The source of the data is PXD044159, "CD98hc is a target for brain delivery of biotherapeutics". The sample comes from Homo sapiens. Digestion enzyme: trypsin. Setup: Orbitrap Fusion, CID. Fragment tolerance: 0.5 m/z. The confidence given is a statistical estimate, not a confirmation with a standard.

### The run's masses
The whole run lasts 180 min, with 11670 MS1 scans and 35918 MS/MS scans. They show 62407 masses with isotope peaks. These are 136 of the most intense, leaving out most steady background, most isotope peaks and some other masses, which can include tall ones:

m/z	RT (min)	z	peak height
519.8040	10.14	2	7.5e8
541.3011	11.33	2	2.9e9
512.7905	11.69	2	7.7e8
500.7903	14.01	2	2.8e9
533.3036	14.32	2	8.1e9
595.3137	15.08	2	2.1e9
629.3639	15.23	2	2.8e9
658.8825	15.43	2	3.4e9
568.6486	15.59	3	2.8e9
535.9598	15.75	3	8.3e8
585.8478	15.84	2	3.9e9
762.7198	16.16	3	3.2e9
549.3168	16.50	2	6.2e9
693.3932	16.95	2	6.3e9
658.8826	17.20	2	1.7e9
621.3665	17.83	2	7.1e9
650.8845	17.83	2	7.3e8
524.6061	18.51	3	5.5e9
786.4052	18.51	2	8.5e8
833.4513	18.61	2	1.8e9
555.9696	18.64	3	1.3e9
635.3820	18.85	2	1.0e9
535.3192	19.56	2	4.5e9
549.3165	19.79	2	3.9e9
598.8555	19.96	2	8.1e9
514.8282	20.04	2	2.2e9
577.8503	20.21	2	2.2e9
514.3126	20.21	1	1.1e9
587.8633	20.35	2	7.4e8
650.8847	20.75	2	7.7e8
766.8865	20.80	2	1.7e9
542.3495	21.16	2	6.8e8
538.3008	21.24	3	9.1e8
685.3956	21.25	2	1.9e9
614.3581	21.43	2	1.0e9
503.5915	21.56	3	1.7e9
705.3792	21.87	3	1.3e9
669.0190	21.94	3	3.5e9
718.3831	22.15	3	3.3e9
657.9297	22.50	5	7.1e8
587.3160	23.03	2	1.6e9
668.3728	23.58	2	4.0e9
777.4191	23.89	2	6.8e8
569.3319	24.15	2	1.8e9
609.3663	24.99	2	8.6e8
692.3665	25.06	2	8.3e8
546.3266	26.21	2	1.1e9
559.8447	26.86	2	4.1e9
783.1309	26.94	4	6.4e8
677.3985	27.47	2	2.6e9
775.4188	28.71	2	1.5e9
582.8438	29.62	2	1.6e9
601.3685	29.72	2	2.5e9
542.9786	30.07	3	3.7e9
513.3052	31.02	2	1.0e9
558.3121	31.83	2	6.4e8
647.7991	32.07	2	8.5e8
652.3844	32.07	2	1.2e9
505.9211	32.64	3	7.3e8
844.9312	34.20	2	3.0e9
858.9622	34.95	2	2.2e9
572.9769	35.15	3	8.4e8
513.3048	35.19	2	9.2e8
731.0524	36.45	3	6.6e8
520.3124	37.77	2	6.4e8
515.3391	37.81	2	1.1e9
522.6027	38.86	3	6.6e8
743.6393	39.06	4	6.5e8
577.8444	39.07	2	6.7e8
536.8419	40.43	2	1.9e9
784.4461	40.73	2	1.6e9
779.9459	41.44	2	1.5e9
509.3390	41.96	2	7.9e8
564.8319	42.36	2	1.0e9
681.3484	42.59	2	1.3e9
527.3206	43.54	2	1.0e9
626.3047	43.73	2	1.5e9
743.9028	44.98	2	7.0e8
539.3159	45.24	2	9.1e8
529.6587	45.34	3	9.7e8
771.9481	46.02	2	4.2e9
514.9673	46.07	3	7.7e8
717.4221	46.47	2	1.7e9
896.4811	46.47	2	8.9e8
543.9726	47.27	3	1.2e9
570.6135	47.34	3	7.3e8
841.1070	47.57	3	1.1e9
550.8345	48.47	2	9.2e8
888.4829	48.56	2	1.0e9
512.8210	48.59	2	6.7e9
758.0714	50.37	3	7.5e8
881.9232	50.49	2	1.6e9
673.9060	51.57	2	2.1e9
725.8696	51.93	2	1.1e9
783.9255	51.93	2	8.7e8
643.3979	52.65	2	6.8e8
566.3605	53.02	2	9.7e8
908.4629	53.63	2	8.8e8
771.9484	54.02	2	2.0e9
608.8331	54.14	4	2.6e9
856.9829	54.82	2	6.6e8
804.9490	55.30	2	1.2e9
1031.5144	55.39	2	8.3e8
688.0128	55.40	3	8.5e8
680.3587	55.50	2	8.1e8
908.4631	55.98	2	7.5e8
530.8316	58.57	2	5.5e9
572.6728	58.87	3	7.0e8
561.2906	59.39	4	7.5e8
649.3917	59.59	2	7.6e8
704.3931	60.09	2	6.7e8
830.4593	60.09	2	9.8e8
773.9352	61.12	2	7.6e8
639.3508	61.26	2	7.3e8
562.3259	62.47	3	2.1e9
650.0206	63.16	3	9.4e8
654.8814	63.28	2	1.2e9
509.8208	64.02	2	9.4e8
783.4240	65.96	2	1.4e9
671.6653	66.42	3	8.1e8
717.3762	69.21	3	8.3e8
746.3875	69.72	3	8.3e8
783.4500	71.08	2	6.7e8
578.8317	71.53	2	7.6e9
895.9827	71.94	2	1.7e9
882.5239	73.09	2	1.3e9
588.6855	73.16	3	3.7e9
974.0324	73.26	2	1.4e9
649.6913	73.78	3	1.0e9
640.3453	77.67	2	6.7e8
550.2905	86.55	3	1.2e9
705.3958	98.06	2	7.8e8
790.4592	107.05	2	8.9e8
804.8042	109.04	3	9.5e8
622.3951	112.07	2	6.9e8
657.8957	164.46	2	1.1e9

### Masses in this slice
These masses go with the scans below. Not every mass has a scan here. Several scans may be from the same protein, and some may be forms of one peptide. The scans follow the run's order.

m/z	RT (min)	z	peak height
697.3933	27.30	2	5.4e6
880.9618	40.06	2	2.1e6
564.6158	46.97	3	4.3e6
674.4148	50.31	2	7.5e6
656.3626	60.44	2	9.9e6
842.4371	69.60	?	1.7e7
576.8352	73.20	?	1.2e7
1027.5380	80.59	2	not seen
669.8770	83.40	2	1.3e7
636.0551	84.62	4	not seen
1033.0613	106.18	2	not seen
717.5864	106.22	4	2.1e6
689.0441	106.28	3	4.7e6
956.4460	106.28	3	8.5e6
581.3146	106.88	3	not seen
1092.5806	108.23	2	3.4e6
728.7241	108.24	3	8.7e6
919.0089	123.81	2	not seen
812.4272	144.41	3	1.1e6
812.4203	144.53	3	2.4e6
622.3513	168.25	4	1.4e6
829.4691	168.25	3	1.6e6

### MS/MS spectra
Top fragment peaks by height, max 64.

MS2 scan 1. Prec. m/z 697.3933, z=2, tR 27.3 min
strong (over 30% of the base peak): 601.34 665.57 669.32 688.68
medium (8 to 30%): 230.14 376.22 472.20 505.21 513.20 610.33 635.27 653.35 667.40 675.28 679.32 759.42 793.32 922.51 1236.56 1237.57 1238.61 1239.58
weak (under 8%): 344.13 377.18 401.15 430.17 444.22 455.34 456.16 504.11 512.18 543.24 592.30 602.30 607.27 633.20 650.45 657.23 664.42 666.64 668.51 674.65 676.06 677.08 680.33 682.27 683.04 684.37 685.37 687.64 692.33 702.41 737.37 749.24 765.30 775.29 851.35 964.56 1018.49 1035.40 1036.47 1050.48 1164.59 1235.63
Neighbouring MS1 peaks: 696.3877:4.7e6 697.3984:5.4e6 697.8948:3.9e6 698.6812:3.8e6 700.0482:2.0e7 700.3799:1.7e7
Best match: (tmt)-NGAYGTPQK(tmt) (99%)
Protein: Isoform 3 of Choline transporter-like protein 2 (SLC44A2, Q8IWA5-3)
Fragment assignments:
  688.68 parent-H2O++
  601.34 y3
  793.32 b6
  675.28 b5-NH3
  759.42 y5
  635.27 b4
  922.51 y6
  472.20 b3
  376.22 y1
  1018.49 b8
  1050.48 y8
  344.13 b1
  444.22 a3
  401.15 b2
  607.27 a4
  702.41 y4
  684.37 y4-H2O
  602.30 y3 isotope
  775.29 b6-H2O
  692.33 b5
  455.34 b3-NH3

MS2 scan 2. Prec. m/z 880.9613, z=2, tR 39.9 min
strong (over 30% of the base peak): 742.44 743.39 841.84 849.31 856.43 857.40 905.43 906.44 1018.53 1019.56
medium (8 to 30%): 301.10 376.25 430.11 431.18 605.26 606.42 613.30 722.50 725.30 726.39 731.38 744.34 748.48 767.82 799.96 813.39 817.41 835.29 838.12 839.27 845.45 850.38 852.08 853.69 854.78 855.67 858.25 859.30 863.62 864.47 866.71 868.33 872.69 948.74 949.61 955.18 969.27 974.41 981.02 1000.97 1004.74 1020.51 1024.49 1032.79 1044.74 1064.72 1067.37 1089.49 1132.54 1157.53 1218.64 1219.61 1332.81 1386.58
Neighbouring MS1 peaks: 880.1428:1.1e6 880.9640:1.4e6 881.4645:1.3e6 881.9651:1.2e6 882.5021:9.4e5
Best match: YHEISIIYHNDK(tmt) (99%)
Protein: Laminin subunit alpha-4 (LAMA4, Q16363)
Fragment assignments:
  1019.56 b8
  905.43 y5
  743.39 b6
  742.44 y4
  1018.53 y6
  856.43 b7
  725.30 b6-H2O
  376.25 y1
  605.26 y3
  1218.64 y8
  430.11 b3
  744.34 b6 isotope
  1020.51 b8 isotope
  301.10 b2

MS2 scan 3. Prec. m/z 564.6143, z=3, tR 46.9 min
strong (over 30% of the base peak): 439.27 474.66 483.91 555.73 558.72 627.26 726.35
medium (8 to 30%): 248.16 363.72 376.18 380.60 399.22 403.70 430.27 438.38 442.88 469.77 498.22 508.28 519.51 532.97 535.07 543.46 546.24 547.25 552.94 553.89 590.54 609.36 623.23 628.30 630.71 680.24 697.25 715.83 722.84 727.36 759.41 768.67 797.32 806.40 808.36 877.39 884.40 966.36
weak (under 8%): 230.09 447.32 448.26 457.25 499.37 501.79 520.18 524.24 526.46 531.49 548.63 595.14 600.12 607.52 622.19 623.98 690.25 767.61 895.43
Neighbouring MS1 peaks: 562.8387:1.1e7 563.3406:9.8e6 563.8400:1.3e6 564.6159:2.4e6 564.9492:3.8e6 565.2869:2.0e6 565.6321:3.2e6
Best match: (tmt)-MFDGQSAVEVHSR (90%)
Protein: Laminin subunit alpha-4 (LAMA4, Q16363)
Fragment assignments:
  558.72 parent-H2O+++
  474.66 b7-H2O++
  726.35 y6
  439.27 b6-H2O++
  627.26 y5
  483.91 b7++
  498.22 y4
  623.23 b3
  399.22 y3 or y7++
  966.36 b7
  808.36 b5
  363.72 y6++
  628.30 y5 isotope
  442.88 y8++
  797.32 y7
  715.83 b11++
  535.07 y10++
  727.36 y6 isotope
  884.40 y8
  508.28 b2
  877.39 b6-H2O
  759.41 b12++
  680.24 b4
  895.43 b6
  448.26 b6++
  499.37 y4 isotope
  524.24 b8-H2O++

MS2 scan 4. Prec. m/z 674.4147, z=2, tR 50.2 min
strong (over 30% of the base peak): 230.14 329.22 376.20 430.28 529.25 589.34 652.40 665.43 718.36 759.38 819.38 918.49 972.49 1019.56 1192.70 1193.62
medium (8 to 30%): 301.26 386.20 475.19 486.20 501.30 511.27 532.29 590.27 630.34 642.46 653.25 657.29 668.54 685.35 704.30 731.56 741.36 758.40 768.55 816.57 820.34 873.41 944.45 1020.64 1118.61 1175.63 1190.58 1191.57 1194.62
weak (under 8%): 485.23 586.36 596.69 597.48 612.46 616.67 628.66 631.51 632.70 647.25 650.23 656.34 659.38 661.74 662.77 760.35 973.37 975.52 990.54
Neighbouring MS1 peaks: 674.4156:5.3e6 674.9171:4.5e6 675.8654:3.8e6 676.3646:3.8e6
Best match: (tmt)-VTVTEGGVK(tmt) (99%)
Protein: RNA 2'-O-methyltransferase FBLL1 (FBLL1, A6NHQ2)
Fragment assignments:
  1019.56 y8
  589.34 y4
  819.38 y6
  665.43 parent-H2O++
  759.38 b5
  376.20 y1
  329.22 b1
  918.49 y7
  529.25 b3
  430.28 b2
  972.49 b8
  718.36 y5
  301.26 a1
  630.34 b4
  873.41 b7
  532.29 y3
  1020.64 y8 isotope
  511.27 b3-H2O
  820.34 y6 isotope
  475.19 y2
  501.30 a3
  590.27 y4 isotope
  944.45 a8
  741.36 b5-H2O
  760.35 b5 isotope
  612.46 b4-H2O
  631.51 b4 isotope
  973.37 b8 isotope

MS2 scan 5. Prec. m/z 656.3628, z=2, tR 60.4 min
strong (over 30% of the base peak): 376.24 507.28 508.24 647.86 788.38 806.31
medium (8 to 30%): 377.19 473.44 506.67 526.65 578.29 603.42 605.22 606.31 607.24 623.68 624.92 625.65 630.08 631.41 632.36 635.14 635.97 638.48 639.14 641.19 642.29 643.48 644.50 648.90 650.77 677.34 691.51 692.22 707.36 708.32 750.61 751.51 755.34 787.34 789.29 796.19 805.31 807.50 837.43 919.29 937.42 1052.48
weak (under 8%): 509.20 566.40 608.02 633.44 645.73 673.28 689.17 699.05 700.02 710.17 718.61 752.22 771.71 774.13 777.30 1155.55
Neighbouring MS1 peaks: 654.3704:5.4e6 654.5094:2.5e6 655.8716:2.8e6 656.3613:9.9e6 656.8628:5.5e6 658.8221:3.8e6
Best match: LFSQETVMK(tmt) (99%)
Protein: Adipocyte plasma membrane-associated protein (APMAP, Q9HDC9)
Fragment assignments:
  507.28 y2
  376.24 y1
  788.38 b7-NH3
  707.36 y4
  606.31 y3
  805.31 b7
  787.34 b7-H2O
  377.19 y1 isotope
  607.24 y3 isotope
  605.22 b5
  919.29 b8-NH3
  789.29 b7-NH3 isotope
  777.30 a7
  689.17 b6-NH3

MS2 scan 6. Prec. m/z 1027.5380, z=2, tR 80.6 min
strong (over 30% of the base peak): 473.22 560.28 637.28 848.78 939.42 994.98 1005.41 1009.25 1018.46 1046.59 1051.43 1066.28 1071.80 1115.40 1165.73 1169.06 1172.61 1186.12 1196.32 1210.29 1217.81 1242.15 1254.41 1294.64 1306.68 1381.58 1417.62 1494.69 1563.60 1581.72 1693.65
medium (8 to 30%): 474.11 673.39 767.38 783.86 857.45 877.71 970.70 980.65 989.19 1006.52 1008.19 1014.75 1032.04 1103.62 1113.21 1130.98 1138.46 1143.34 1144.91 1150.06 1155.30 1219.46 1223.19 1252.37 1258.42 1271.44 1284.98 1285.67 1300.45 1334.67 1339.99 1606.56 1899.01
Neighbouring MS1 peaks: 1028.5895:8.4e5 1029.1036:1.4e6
Best match: (tmt)-MLYYGEEHELSPK(tmt) (99%)
Protein: Laminin subunit alpha-4 (LAMA4, Q16363)
Fragment assignments:
  1581.72 b11
  473.22 y2
  1115.40 b7
  1494.69 b10
  637.28 b3
  1381.58 b9
  1417.62 y10
  1254.41 y9
  1018.46 parent-H2O++
  560.28 y3
  939.42 y6
  1693.65 y12
  673.39 y4
  1252.37 b8
  474.11 y2 isotope
  857.45 b5

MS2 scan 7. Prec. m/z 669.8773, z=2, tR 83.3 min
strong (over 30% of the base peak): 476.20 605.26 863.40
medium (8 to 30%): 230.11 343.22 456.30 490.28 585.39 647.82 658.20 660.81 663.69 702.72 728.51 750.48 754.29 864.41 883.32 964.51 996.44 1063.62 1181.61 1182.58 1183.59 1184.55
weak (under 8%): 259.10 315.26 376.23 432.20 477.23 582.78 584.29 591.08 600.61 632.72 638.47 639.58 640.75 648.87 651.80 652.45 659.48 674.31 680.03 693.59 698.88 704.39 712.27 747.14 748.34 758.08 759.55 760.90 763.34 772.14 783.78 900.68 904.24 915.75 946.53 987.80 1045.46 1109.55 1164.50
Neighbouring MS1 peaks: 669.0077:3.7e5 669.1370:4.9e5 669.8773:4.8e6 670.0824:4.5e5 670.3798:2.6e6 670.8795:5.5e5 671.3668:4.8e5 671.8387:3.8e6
Best match: (tmt)-LLEYDTVTR (99%)
Protein: Adipocyte plasma membrane-associated protein (APMAP, Q9HDC9)
Fragment assignments:
  863.40 b5
  476.20 y4
  585.39 b3
  660.81 parent-H2O++
  996.44 y8
  754.29 y6
  343.22 b1
  456.30 b2
  1063.62 b7
  964.51 b6
  864.41 b5 isotope
  883.32 y7
  477.23 y4 isotope
  1164.50 b8
  315.26 a1
  259.10 y2-NH3
  748.34 b4
  1045.46 b7-H2O
  946.53 b6-H2O

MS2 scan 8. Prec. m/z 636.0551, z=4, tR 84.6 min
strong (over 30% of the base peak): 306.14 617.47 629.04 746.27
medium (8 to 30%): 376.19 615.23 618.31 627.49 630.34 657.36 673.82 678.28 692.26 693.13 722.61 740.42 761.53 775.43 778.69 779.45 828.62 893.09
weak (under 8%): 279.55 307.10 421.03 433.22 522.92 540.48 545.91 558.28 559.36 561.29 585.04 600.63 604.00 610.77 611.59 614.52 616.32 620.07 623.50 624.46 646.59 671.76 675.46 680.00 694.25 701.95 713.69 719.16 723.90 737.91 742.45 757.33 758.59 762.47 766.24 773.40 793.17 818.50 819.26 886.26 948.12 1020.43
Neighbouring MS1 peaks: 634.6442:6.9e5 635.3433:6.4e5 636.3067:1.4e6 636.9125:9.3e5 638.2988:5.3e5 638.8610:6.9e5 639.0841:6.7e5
Best match: (tmt)-ESMDTINHASQLVEQAHDMR (99%)
Protein: Laminin subunit alpha-4 (LAMA4, Q16363)
Fragment assignments:
  746.27 b18+++
  306.14 y2
  617.47 y16+++
  629.04 y5
  778.69 b12++
  615.23 b9++
  828.62 b13++
  692.26 b4
  893.09 b14++
  657.36 y11++
  761.53 y13++
  722.61 b11++
  775.43 b5-H2O
  757.33 y6
  558.28 y4
  421.03 y3
  1020.43 b7
  886.26 y7
  818.50 y14++

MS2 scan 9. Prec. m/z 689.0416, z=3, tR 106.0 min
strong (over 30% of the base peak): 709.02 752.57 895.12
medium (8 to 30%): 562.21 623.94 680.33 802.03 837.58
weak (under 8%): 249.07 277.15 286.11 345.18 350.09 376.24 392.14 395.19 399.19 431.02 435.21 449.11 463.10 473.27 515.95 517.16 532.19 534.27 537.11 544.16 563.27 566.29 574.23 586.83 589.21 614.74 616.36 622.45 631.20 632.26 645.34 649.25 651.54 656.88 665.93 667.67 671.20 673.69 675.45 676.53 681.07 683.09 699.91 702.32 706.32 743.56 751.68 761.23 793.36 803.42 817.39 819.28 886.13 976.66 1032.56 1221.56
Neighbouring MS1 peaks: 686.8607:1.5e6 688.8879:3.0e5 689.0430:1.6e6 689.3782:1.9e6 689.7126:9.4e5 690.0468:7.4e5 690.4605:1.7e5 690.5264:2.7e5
Best match: IYDAVSGIDTQIIYHK(tmt) (99%)
Protein: Laminin subunit alpha-4 (LAMA4, Q16363)
Fragment assignments:
  752.57 y11++
  895.12 y14++
  709.02 y10++
  802.03 y12++
  623.94 y8++
  562.21 b5
  680.33 y9++
  837.58 y13++
  463.10 b4
  534.27 a5
  392.14 b3
  649.25 b6
  976.66 y15++
  631.20 b6-H2O
  566.29 y7++
  819.28 b8
  683.09 parent-H2O+++
  277.15 b2
  249.07 a2
  376.24 y1
  563.27 b5 isotope
  706.32 b7
  632.26 b6-H2O isotope

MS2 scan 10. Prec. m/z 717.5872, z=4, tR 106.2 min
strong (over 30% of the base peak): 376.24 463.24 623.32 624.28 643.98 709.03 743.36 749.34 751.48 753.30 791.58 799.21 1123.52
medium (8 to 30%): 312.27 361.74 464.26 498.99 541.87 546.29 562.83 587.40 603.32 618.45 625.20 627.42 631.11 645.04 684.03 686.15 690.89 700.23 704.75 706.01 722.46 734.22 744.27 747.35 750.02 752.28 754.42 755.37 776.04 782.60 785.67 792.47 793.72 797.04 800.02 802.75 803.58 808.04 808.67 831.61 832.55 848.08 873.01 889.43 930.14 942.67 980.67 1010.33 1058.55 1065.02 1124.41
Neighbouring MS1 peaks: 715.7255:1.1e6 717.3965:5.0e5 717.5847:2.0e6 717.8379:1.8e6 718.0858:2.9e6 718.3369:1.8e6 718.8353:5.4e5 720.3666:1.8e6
Best match: (tmt)-AYC(cam)EPC(cam)YINTLEQC(cam)NVC(cam)SK(tmt) (99%)
Protein: Lipoma-preferred partner (LPP, Q93052)
Fragment assignments:
  623.32 y3
  791.58 y11++
  463.24 y2
  753.30 b4
  751.48 b10++
  376.24 y1
  627.42 y8++
  684.03 y9++
  848.08 y12++
  808.04 b11++
  312.27 y3++
  754.42 b4 isotope
  562.83 y7++
  1010.33 b6
  361.74 y4++
  722.46 y4

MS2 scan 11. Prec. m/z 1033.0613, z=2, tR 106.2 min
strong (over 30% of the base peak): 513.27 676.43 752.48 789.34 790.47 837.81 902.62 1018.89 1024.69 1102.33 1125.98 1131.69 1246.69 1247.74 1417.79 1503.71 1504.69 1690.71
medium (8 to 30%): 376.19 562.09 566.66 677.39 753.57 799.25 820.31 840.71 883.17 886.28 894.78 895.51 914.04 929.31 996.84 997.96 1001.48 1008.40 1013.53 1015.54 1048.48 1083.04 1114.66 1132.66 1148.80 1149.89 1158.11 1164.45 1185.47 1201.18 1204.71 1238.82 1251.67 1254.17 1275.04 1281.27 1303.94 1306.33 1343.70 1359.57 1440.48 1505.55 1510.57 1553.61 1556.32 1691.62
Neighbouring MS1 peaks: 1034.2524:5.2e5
The same neutral mass as scan 9, at another charge and at about the same time. The peaks in common include scan 9's b5, y1, y11++ and y13++.
Best match: IYDAVSGIDTQIIYHK(tmt) (99%)
Protein: Laminin subunit alpha-4 (LAMA4, Q16363)
Fragment assignments:
  676.43 y3
  513.27 y2
  1503.71 y11
  1131.69 y7
  789.34 y4
  837.81 y13++
  1246.69 y8
  902.62 y5
  752.48 y11++
  376.19 y1
  1132.66 y7 isotope
  562.09 b5
  1359.57 y9
  1013.53 y6-NH3
  677.39 y3 isotope
  1114.66 y7-NH3

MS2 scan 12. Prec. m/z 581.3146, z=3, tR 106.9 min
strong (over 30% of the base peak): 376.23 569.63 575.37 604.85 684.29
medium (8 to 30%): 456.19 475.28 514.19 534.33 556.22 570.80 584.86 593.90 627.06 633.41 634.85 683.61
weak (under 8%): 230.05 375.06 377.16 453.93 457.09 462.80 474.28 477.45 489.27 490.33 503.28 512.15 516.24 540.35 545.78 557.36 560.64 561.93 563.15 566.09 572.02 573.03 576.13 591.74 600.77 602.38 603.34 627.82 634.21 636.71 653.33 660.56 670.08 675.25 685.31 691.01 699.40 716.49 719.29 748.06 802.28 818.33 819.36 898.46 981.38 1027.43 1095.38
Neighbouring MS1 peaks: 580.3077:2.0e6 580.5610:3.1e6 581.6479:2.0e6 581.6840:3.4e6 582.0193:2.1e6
Best match: NDNLVYVYNLGTK(tmt) (99%)
Protein: Laminin subunit alpha-4 (LAMA4, Q16363)
Fragment assignments:
  575.37 parent-H2O+++
  684.29 b12++
  604.85 b10++
  376.23 y1
  634.85 y9-NH3++ or y9-H2O++
  584.86 y8-H2O++
  534.33 y3
  556.22 b5
  593.90 y8++
  633.41 b11++
  818.33 b7
  462.80 y6++
  516.24 y3-H2O
  1095.38 b9
  719.29 b6
  819.36 b7 isotope
  230.05 b2
  557.36 b5 isotope
  981.38 b8
  377.16 y1 isotope

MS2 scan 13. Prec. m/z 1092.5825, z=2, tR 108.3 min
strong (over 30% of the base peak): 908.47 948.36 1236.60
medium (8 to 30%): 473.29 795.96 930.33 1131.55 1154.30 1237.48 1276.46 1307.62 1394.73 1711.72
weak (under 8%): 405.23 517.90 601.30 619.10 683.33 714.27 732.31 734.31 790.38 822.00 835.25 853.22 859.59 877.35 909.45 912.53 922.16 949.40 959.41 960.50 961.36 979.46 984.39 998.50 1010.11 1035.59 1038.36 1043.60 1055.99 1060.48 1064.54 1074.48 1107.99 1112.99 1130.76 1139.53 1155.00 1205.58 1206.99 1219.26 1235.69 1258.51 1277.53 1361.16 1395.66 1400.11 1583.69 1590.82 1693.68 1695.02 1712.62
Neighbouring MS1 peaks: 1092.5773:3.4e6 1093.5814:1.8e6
Best match: TYITDPVSAPC(cam)APPLQPK(tmt) (99%)
Protein: Lipoma-preferred partner (LPP, Q93052)
Fragment assignments:
  1236.60 y9
  908.47 y6
  948.36 b9
  1276.46 b12
  1711.72 b16
  930.33 b9-H2O
  795.96 y13++
  473.29 y2
  1394.73 y11
  1237.48 y9 isotope
  1307.62 y10
  1590.82 y13
  1258.51 b12-H2O
  790.38 b7
  979.46 y7
  877.35 b8
  601.30 y3
  949.40 b9 isotope
  909.45 y6 isotope
  1277.53 b12 isotope
  1205.58 b11
  1139.53 y8
  960.50 y16++
  1712.62 b16 isotope
  1693.68 b16-H2O
  1583.69 b15
  1395.66 y11 isotope

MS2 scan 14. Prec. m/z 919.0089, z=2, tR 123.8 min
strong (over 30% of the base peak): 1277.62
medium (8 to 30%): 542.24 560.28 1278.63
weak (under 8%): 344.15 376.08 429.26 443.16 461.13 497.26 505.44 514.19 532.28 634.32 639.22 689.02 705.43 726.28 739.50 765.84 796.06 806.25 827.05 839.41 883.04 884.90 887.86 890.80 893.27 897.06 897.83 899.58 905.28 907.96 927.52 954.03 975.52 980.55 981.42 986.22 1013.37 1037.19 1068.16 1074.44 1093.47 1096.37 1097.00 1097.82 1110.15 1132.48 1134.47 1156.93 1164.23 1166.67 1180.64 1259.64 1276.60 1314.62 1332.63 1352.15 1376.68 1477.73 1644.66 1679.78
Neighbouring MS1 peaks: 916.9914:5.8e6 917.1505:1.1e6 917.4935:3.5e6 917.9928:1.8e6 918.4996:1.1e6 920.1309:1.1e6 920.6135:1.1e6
Best match: VFLTVPSLSSTAEEK(tmt) (99%)
Protein: Laminin subunit alpha-4 (LAMA4, Q16363)
Fragment assignments:
  1277.62 y10
  542.24 b5-H2O
  560.28 b5
  1278.63 y10 isotope
  980.55 y7
  1376.68 y11
  806.25 y5
  532.28 a5
  796.06 y13++
  1013.37 b10-H2O
  839.41 b8-H2O
  376.08 y1
  1093.47 y8
  739.50 y12++
  634.32 y3
  726.28 b7-H2O
  1259.64 y10-H2O
  443.16 b4-H2O
  705.43 y4
  1477.73 y12
  893.27 y6
  689.02 y11++
  981.42 y7 isotope
  1332.63 b13

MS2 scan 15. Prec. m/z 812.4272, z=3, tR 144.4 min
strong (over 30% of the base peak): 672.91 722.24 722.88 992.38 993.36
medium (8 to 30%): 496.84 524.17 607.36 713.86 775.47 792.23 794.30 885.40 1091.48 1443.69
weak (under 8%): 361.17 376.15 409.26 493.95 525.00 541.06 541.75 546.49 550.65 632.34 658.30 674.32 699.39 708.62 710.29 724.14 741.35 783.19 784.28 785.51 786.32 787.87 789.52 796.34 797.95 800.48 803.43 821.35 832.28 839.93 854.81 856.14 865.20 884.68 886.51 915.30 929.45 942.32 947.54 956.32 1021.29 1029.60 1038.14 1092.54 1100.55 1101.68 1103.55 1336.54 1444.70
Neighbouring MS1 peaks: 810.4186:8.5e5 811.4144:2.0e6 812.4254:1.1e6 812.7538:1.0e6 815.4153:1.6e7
Best match: (tmt)-GAEDALVTLNMVPGQSVYGER (90%)
Protein: RNA 2'-O-methyltransferase FBLL1 (FBLL1, A6NHQ2)
Fragment assignments:
  992.38 y9
  672.91 b11++
  722.24 b12++
  993.36 y9 isotope
  496.84 y9++
  1443.69 b12
  524.17 y4
  607.36 b10++
  713.86 b12-H2O++ or b12-NH3++
  1091.48 y10
  885.40 b7
  1092.54 y10 isotope
  786.32 b6
  710.29 y6
  1038.14 b18++
  886.51 b7 isotope
  1444.70 b12 isotope
  525.00 y4 isotope
  361.17 y3
  1336.54 y12

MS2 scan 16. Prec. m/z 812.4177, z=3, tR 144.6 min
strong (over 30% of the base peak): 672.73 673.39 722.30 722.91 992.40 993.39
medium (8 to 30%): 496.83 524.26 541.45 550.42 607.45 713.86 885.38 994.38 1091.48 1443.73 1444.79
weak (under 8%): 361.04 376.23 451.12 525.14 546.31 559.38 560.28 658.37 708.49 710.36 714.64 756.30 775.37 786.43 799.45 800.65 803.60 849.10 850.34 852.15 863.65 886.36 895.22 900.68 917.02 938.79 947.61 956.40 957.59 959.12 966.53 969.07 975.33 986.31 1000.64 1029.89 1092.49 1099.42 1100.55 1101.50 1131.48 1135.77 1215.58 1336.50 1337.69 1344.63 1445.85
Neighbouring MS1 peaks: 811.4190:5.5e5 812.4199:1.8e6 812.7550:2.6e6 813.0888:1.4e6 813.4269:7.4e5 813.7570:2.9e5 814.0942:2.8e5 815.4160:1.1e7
The same precursor as scan 15 and at about the same time. The peaks in common include that scan's b11++, b12, b12++, y4, y6, y9, y9++ and y10.
Best match: (tmt)-GAEDALVTLNMVPGQSVYGER (99%)
Protein: RNA 2'-O-methyltransferase FBLL1 (FBLL1, A6NHQ2)
Fragment assignments:
  992.40 y9
  993.39 y9 isotope
  672.73 b11++
  722.30 b12++
  496.83 y9++
  1443.73 b12
  524.26 y4
  607.45 b10++
  1091.48 y10
  713.86 b12-H2O++ or b12-NH3++
  885.38 b7
  550.42 b9++
  1092.49 y10 isotope
  710.36 y6
  886.36 b7 isotope
  786.43 b6
  546.31 y10++
  525.14 y4 isotope
  1344.63 b11
  799.45 b14++

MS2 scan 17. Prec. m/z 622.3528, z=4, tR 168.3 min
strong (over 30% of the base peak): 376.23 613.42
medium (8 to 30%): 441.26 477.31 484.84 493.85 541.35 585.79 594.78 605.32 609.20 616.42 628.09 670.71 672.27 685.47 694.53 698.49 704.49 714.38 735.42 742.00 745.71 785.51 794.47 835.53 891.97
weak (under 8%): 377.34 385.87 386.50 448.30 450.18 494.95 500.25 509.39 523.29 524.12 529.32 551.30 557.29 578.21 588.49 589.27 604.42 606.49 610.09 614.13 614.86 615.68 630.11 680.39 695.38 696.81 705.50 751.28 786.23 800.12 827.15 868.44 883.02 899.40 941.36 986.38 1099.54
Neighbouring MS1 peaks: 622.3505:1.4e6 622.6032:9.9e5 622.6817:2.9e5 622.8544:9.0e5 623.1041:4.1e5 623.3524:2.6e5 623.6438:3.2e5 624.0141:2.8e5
Best match: (tmt)-EGLGQGQSLEQLEALVQTK(tmt) (99%)
Protein: Homer protein homolog 3 (HOMER3, Q9NSC5)
Fragment assignments:
  376.23 y1
  704.49 y4
  605.32 y3
  685.47 y10-H2O++
  477.31 y2
  541.35 b9-H2O++
  493.85 b8++
  785.51 y12-H2O++
  835.53 b14++
  694.53 y10++
  714.38 b5
  891.97 b15++
  742.00 y11-H2O++
  735.42 b12++
  794.47 y12++
  606.49 y3 isotope
  614.86 b10++
  529.32 b3
  899.40 b7
  630.11 y9++
  1099.54 b9
  705.50 y4 isotope
  377.34 y1 isotope

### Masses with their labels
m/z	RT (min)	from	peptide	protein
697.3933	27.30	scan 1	(tmt)-NGAYGTPQK(tmt)	SLC44A2
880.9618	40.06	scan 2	YHEISIIYHNDK(tmt)	LAMA4
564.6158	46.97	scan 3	(tmt)-MFDGQSAVEVHSR	LAMA4
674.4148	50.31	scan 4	(tmt)-VTVTEGGVK(tmt)	FBLL1
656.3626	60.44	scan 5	LFSQETVMK(tmt)	APMAP
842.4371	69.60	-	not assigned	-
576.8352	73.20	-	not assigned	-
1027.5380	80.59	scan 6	(tmt)-MLYYGEEHELSPK(tmt)	LAMA4
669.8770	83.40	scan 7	(tmt)-LLEYDTVTR	APMAP
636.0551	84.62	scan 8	(tmt)-ESMDTINHASQLVEQAHDMR	LAMA4
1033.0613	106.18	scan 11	IYDAVSGIDTQIIYHK(tmt)	LAMA4
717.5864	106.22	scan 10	(tmt)-AYC(cam)EPC(cam)YINTLEQC(cam)NVC(cam)SK(tmt)	LPP
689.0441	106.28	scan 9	IYDAVSGIDTQIIYHK(tmt)	LAMA4
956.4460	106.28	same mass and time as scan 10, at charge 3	(tmt)-AYC(cam)EPC(cam)YINTLEQC(cam)NVC(cam)SK(tmt)	LPP
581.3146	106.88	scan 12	NDNLVYVYNLGTK(tmt)	LAMA4
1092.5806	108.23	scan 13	TYITDPVSAPC(cam)APPLQPK(tmt)	LPP
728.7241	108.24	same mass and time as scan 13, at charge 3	TYITDPVSAPC(cam)APPLQPK(tmt)	LPP
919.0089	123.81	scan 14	VFLTVPSLSSTAEEK(tmt)	LAMA4
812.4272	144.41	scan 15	(tmt)-GAEDALVTLNMVPGQSVYGER	FBLL1
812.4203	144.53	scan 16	(tmt)-GAEDALVTLNMVPGQSVYGER	FBLL1
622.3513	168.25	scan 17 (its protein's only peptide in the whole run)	(tmt)-EGLGQGQSLEQLEALVQTK(tmt)	HOMER3 (rests on one peptide)
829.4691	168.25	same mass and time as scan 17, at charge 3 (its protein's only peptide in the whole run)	(tmt)-EGLGQGQSLEQLEALVQTK(tmt)	HOMER3 (rests on one peptide)

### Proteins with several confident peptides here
- Scans 2, 3, 6, 8, 9, 11, 12 and 14: 7 peptides of Laminin subunit alpha-4 (LAMA4, Q16363). These scans cover residues 373-392, 402-414, 651-666, 837-849, 901-913, 945-959 and 1136-1147 of its 1823 residues.
- Scans 4, 15 and 16: 2 peptides of RNA 2'-O-methyltransferase FBLL1 (FBLL1, A6NHQ2). These scans cover residues 113-133 and 135-143 of its 334 residues.
- Scans 5 and 7: 2 peptides of Adipocyte plasma membrane-associated protein (APMAP, Q9HDC9). These scans cover residues 239-247 and 348-356 of its 416 residues.
- Scans 10 and 13: 2 peptides of Lipoma-preferred partner (LPP, Q93052). These scans cover residues 354-371 and 463-481 of its 612 residues.